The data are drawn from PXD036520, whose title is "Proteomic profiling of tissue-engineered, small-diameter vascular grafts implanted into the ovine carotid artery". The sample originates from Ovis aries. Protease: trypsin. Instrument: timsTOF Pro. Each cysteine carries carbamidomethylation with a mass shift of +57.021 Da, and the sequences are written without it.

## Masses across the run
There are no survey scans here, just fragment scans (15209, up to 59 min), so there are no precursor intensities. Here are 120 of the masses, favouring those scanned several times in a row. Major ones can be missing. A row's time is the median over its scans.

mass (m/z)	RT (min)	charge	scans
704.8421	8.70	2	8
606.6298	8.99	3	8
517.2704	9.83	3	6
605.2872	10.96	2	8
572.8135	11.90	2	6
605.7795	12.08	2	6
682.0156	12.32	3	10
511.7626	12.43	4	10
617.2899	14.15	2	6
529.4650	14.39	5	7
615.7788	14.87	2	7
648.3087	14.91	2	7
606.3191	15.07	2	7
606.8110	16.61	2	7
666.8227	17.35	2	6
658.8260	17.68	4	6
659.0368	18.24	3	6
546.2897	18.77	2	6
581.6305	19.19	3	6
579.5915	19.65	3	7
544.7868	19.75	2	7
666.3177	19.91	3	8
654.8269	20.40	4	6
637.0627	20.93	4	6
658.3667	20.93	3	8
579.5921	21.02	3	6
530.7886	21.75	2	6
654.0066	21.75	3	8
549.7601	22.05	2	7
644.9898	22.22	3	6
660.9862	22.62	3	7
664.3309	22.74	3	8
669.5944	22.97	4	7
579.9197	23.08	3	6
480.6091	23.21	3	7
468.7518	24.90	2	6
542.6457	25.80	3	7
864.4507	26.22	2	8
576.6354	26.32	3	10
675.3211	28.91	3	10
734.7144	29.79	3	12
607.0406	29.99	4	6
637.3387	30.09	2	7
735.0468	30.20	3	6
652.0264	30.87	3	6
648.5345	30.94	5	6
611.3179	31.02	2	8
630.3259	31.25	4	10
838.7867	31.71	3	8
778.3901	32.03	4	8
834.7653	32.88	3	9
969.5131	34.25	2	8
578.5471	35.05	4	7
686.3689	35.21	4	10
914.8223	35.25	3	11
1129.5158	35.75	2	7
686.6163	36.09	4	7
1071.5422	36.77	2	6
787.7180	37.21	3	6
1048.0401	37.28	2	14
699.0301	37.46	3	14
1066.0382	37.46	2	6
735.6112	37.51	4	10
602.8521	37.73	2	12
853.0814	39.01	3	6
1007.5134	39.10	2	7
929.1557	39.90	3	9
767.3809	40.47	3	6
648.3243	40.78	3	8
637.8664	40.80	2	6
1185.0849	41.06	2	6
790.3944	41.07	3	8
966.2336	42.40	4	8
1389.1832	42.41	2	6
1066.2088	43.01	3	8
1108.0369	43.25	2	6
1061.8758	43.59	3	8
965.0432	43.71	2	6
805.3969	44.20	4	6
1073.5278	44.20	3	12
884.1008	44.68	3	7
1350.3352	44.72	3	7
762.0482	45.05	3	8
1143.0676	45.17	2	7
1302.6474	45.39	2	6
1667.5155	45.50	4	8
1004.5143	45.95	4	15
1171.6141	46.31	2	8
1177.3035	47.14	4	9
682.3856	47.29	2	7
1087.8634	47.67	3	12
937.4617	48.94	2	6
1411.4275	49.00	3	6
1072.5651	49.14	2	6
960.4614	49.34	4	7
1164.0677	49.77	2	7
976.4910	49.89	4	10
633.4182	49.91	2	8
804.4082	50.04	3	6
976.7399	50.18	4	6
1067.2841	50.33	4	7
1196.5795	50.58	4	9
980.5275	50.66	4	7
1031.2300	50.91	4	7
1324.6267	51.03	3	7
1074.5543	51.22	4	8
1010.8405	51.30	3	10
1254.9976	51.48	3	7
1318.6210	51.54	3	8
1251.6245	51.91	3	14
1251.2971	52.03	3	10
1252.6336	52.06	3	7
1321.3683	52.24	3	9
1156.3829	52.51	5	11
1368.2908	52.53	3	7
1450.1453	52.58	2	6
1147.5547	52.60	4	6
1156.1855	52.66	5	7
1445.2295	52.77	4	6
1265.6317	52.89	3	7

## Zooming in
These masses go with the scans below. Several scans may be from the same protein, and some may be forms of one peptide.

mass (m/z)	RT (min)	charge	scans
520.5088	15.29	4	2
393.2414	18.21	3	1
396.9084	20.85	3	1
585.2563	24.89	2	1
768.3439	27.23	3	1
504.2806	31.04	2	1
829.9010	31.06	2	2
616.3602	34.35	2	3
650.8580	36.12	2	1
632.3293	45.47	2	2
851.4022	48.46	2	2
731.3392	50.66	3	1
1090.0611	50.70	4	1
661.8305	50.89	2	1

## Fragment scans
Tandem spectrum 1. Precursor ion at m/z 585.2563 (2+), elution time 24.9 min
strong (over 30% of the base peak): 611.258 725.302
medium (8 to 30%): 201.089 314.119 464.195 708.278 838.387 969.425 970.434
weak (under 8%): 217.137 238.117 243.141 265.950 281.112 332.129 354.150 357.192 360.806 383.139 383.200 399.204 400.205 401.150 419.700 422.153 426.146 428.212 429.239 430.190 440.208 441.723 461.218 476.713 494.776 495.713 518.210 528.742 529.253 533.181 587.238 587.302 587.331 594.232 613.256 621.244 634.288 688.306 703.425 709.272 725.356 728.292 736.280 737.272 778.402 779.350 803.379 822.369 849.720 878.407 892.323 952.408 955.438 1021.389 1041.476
Annotated peaks:
b2 201.089
b3-H2O 314.119
b3 332.129
y5-H2O++ 354.150
y6++ 419.700
internal NFC 422.153
y3 464.195
y7-NH3++ 476.713
y4-NH3 594.232
y4 611.258
b6-H2O 688.306
y5-NH3 708.278
y5 725.302
y6 838.387
y7-NH3 952.408
y7 969.425
y7 M+1 970.434
Match: EAMLNFCER
Estimated probability: 0.99

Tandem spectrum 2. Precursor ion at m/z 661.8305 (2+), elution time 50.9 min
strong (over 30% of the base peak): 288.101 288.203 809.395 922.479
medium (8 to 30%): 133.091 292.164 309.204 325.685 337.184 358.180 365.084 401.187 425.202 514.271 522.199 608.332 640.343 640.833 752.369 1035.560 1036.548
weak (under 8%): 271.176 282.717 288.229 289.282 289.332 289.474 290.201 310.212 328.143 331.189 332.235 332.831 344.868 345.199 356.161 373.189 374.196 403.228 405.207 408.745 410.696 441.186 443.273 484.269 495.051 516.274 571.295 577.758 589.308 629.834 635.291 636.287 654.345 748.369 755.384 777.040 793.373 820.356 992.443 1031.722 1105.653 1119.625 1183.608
Annotated peaks:
y2-NH3 271.176
b2 288.101
y2 288.203
b3-CH4SO 337.184
a3 373.189
b3 401.187
y3 403.228
y6++ 405.207
b4 514.271
internal GYWD 522.199
b5 571.295
y4 589.308
prec-CH4SO++ 629.834
y5 752.369
y6 809.395
y7 922.479
y8 1035.560
Match: (+43.01)-PM(+15.99)ILGYWDIR
Estimated probability: 0.85

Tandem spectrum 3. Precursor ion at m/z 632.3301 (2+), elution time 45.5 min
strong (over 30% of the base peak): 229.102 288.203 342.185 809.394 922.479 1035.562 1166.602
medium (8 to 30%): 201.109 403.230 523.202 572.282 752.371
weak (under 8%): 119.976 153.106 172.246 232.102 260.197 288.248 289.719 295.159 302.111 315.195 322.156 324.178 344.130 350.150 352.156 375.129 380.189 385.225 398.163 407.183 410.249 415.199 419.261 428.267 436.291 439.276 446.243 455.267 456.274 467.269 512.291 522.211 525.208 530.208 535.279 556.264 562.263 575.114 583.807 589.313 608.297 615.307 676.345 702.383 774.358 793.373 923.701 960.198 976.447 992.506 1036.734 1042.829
Relative to scan 2, the neutral mass is about 59.00 Da lighter. Shared peaks include that scan's y2, y3, y4, y5, y6, y7 and y8. Shifted by that mass: scan 2's b2 to 229.102, b3 to 342.185, b4 to 455.267, b5 to 512.291.
Annotated peaks:
a2 201.109
b2 229.102
y2 288.203
internal YW-CO 322.156
b3-H2O 324.178
b3 342.185
internal YW 350.150
y3 403.230
internal WDI 415.199
b4 455.267
b5 512.291
y4-NH3 572.282
y9++ 583.807
y4 589.313
y5 752.371
y6 809.394
y7 922.479
y8 1035.562
y9 1166.602
Match: PMILGYWDIR
Estimated probability: 0.99

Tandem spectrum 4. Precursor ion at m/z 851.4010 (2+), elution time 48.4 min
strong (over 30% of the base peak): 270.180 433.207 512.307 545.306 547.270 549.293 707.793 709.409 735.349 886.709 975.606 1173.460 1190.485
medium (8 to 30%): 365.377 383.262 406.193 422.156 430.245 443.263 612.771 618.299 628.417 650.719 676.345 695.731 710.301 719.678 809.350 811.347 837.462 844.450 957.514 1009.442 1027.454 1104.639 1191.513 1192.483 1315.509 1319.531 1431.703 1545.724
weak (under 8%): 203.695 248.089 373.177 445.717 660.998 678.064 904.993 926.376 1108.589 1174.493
Annotated peaks:
b2 270.180
b3 383.262
internal LEY 406.193
internal YEE 422.156
y3 433.207
b4 512.307
y11-H2O++ 707.793
y5 710.301
y6 811.347
y7 926.376
y9-NH3 1173.460
y9 1190.485
y10 1319.531
y12 1545.724
Match: (+43.01)-LLLEYTDTNYEER
Estimated probability: 0.85

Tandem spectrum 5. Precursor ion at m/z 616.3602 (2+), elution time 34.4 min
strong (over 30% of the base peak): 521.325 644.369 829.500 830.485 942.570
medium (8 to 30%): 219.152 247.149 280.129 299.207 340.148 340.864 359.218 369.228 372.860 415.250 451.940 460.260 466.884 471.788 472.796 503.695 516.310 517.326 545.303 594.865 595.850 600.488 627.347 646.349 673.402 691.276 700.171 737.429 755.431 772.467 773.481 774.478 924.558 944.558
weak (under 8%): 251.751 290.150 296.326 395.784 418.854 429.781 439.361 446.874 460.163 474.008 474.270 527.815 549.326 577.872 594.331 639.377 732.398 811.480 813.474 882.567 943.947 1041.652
Annotated peaks:
a2 219.152
b2 247.149
y7++ 415.250
b4 460.260
y4 516.310
y5-NH3 627.347
y5 644.369
y6-NH3 755.431
y6 772.467
y7-H2O 811.480
y7 829.500
Match: FVRGKQEVIR
Estimated probability: 0.90

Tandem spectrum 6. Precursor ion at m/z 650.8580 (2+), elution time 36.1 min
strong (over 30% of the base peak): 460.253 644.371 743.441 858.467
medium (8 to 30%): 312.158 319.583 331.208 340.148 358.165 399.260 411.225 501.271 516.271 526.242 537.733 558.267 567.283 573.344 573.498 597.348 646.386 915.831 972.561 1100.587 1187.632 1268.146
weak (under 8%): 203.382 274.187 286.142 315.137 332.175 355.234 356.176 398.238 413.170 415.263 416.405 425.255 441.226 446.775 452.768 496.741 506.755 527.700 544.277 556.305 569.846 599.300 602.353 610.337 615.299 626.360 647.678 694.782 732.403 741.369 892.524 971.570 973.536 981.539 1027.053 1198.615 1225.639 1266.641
Annotated peaks:
y2 274.187
b3-H2O 312.158
y3 331.208
y4 460.253
y5-NH3 556.305
b5 558.267
y5 573.344
y6-H2O 626.360
y6 644.371
y7 743.441
y8 858.467
y9 971.570
y10 1100.587
y11 1187.632
Match: LSEIDVALEGVR
Estimated probability: 0.99

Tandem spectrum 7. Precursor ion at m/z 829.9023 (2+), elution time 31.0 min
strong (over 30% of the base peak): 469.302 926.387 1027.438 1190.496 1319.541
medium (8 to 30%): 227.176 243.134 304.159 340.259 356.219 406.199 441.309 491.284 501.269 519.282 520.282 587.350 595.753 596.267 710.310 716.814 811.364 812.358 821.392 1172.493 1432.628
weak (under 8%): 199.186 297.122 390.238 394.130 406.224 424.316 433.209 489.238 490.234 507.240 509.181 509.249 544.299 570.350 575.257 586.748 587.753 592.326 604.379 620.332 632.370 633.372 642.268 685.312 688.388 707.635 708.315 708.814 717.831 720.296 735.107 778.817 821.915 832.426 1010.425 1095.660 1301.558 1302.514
Relative to scan 4, this peptide measures about 43.00 Da lighter. Shared peaks include that scan's y3, y5, y6, y7, y9 and y10. Shifted by that mass: scan 4's b2 to 227.176, b3 to 340.259, b4 to 469.302.
Annotated peaks:
b2 227.176
internal LE 243.134
y2 304.159
b3 340.259
internal LLE 356.219
internal LEY 406.199
y3 433.209
a4 441.309
b4 469.302
internal LLEY 519.282
y9-H2O++ 586.748
y9++ 595.753
y4 596.267
b5 632.370
y11-NH3++ 708.315
y11-NH3++ M+1 708.814
y5 710.310
y11++ 716.814
y6 811.364
prec-NH3++ 821.392
y7 926.387
y8 1027.438
y9-H2O 1172.493
y9 1190.496
y10-NH3 1302.514
y10 1319.541
y11 1432.628
Match: LLLEYTDTNYEER
Estimated probability: 0.99

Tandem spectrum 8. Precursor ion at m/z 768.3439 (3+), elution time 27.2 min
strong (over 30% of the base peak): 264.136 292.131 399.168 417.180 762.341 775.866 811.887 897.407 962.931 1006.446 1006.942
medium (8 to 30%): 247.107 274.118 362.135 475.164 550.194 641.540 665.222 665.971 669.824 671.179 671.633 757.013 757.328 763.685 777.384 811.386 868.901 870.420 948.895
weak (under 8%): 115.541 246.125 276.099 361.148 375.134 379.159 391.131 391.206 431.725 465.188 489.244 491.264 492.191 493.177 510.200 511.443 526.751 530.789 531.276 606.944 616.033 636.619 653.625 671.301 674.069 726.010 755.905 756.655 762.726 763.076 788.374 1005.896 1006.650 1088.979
Annotated peaks:
a2 264.136
b2-H2O 274.118
internal SMG 276.099
b2 292.131
b3-H2O 361.148
b3-NH3 362.135
internal MGDA 375.134
b3 379.159
internal SMGD 391.131
b4-H2O 492.191
b4-NH3 493.177
b4 510.200
y8++ 530.789
b5-NH3 550.194
b6-NH3 665.222
y10++ 669.824
y17+++ 671.301
prec-H2O+++ 762.341
y12++ 775.866
y13++ 811.386
y14++ 868.901
y15++ 897.407
b16-NH3++ 948.895
y16++ 962.931
y17++ 1006.446
y17++ M+1 1006.942
Match: QYSMGDAPDYDRSQWLNEK
Estimated probability: 0.90

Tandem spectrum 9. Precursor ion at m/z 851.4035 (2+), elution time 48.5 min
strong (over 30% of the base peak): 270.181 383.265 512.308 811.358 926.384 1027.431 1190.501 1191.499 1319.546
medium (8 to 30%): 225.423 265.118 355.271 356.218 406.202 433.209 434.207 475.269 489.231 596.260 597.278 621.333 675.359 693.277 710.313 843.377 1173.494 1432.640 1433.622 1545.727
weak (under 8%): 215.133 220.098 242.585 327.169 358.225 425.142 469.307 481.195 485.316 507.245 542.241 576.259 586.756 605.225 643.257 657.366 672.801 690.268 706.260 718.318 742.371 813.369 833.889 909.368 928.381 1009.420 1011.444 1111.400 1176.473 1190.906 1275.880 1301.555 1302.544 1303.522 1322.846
The same precursor as scan 4 and at about the same time. Recurring here: scan 4's b4, y3, y5, y6, y7, y9, y10 and y12.
Annotated peaks:
internal YT 265.118
b2 270.181
a3 355.271
internal LLE 356.218
b3 383.265
y3 433.209
internal YTDT 481.195
internal LEYT 507.245
b4 512.308
y9-H2O++ 586.756
y4 596.260
b5-H2O 657.366
b5 675.359
y5-NH3 693.277
y5 710.313
y6 811.358
y7-NH3 909.368
y7 926.384
y8-H2O 1009.420
y8 1027.431
y9 1190.501
y9 M+1 1191.499
y10 1319.546
y11 1432.640
y12 1545.727
Match: (+43.01)-LLLEYTDTNYEER
Estimated probability: 0.90

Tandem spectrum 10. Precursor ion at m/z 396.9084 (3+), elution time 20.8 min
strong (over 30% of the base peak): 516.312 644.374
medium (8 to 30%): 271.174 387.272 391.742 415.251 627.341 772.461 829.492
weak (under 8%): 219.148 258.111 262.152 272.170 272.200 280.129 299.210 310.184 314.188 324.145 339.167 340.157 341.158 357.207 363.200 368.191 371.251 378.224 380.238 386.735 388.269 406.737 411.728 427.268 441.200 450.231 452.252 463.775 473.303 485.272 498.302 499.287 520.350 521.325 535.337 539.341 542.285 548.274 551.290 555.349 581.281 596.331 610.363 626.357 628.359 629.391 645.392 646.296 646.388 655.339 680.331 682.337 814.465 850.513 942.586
Annotated peaks:
a2 219.148
internal QE 258.111
y2-NH3 271.174
internal LGK 299.210
y6-NH3++ 378.224
y6++ 386.735
y3 387.272
y7-NH3++ 406.737
y7++ 415.251
internal LGKQ 427.268
internal KQEV 485.272
y4-H2O 498.302
y4-NH3 499.287
y4 516.312
y9++ 521.325
y5-H2O 626.357
y5-NH3 627.341
y5 644.374
y6 772.461
y7 829.492
y8 942.586
Match: FVLGKQEVIR
Estimated probability: 0.99

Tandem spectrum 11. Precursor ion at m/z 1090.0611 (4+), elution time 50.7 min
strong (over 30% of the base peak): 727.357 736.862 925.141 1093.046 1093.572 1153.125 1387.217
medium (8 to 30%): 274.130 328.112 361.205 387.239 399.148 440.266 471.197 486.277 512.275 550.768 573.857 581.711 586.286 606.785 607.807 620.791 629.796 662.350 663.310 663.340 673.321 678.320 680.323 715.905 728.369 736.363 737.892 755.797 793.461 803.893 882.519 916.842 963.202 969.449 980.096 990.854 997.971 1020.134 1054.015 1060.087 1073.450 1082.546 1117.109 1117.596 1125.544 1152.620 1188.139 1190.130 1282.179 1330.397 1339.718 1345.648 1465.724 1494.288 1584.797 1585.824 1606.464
Annotated peaks:
internal PDD 328.112
internal PDDA 399.148
y7++ 440.266
b5 486.277
b14-H2O++ 727.357
b14++ 736.363
y25+++ 925.141
b21-H2O++ 1054.015
y19++ 1117.109
y20++ 1152.620
y20++ M+1 1153.125
y21++ 1188.139
y25++ 1387.217
y27++ 1494.288
b15 1584.797
y29-NH3++ 1585.824
Match: AMAVLTDHPYASLTLPDDAAADCLFLRPGQPGLPPFLLHR
Estimated probability: 0.60

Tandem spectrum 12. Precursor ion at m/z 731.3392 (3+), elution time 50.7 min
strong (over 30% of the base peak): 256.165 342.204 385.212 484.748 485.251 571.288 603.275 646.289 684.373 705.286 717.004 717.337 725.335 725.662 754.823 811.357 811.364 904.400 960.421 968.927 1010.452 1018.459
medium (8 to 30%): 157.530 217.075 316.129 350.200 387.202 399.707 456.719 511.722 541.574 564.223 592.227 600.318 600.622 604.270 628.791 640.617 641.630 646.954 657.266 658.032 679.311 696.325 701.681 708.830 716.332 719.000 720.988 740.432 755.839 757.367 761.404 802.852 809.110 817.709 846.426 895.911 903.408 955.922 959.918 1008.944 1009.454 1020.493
Annotated peaks: none made
Match: unidentified

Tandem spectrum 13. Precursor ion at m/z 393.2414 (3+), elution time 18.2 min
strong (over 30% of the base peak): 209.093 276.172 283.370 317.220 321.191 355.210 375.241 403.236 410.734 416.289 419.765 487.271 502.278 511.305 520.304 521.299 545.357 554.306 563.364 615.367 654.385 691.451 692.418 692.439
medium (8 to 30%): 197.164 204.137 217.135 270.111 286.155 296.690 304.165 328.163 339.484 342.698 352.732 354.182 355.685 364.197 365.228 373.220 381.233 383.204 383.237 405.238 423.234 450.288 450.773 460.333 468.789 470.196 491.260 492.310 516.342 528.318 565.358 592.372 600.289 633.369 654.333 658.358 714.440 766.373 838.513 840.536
Annotated peaks:
y2 204.137
y3 317.220
internal KFV 375.241
y4 416.289
y7++ 419.765
b4 487.271
y5 563.364
b5 615.367
y6 691.451
y7 838.513
Match: NKPFKFVLGK
Estimated probability: 0.99

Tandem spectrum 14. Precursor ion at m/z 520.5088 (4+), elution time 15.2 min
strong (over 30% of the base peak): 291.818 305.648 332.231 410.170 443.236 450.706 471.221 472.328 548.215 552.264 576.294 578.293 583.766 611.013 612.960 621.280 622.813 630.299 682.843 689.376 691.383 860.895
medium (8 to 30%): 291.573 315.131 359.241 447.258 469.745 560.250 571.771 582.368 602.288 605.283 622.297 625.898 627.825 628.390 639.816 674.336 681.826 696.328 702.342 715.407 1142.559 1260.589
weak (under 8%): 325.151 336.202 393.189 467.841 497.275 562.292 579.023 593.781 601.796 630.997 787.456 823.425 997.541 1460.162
Annotated peaks:
y3 332.231
internal VVH 336.202
b4 443.236
y4 447.258
y5 576.294
b10++ 601.796
b11++ 630.299
y11++ 639.816
y6 689.376
b6 702.342
y15-NH3++ 860.895
y11-H2O 1260.589
Match: RGQTCVVHYTGMLEDGKK
Estimated probability: 0.99

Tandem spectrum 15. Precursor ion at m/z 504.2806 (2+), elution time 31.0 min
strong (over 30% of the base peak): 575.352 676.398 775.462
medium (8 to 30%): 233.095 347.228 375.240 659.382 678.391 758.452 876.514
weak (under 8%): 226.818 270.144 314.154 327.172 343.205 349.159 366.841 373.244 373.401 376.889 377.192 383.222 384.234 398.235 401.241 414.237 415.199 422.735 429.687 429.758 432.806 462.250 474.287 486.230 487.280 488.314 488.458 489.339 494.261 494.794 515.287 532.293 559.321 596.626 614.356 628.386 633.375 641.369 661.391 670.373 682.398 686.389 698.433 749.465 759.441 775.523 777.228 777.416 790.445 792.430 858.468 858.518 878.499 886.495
Annotated peaks:
b2 233.095
b3-H2O 314.154
y3 375.240
internal VTSL 401.241
b4-H2O 415.199
y8-H2O++ 429.758
y4 488.314
y5 575.352
y6-NH3 659.382
y6 676.398
y7-NH3 758.452
y7 775.462
y8-H2O 858.518
y8 876.514
Match: MTVTSLLSR
Estimated probability: 0.99

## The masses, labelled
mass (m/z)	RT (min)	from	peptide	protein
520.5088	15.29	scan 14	RGQTCVVHYTGMLEDGKK	peptidylprolyl isomerase (A0A835ZVY6)
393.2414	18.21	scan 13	NKPFKFVLGK	peptidylprolyl isomerase (A0A835ZVY6)
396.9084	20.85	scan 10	FVLGKQEVIR	peptidylprolyl isomerase (A0A835ZVY6)
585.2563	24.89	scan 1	EAMLNFCER	LMOD1
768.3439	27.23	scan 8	QYSMGDAPDYDRSQWLNEK	Uncharacterized protein (A0AC11B8Z4)
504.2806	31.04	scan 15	MTVTSLLSR	LMOD1
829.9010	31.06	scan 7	LLLEYTDTNYEER	Uncharacterized protein (A0AC11B8Z4)
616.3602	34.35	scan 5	FVRGKQEVIR	a variant or close relative of peptidylprolyl isomerase (A0A835ZVY6)
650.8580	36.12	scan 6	LSEIDVALEGVR	EFHD1
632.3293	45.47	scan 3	PMILGYWDIR	Uncharacterized protein (A0AC11B8Z4)
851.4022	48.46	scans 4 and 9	(+43.01)-LLLEYTDTNYEER	Uncharacterized protein (A0AC11B8Z4)
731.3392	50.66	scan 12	no label	-
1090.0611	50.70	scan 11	AMAVLTDHPYASLTLPDDAAADCLFLRPGQPGLPPFLLHR (uncertain)	DDAH2, if the peptide is right
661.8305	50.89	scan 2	(+43.01)-PM(+15.99)ILGYWDIR	Uncharacterized protein (A0AC11B8Z4)

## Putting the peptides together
- Scans 1 and 15: 2 peptides of Leiomodin 1 (LMOD1, A0AC11E3Q3). These scans cover residues 66-74 and 436-444 of its 574 residues.
- Scans 2, 3, 4, 7, 8 and 9: 3 peptides of Uncharacterized protein (LOC114116333, A0AC11B8Z4). These scans cover residues 2-11 and 19-50 of its 218 residues.
- Scans 5, 10, 13 and 14: 4 peptides of peptidylprolyl isomerase (JEQ12_004494, A0A835ZVY6) or of its close relatives.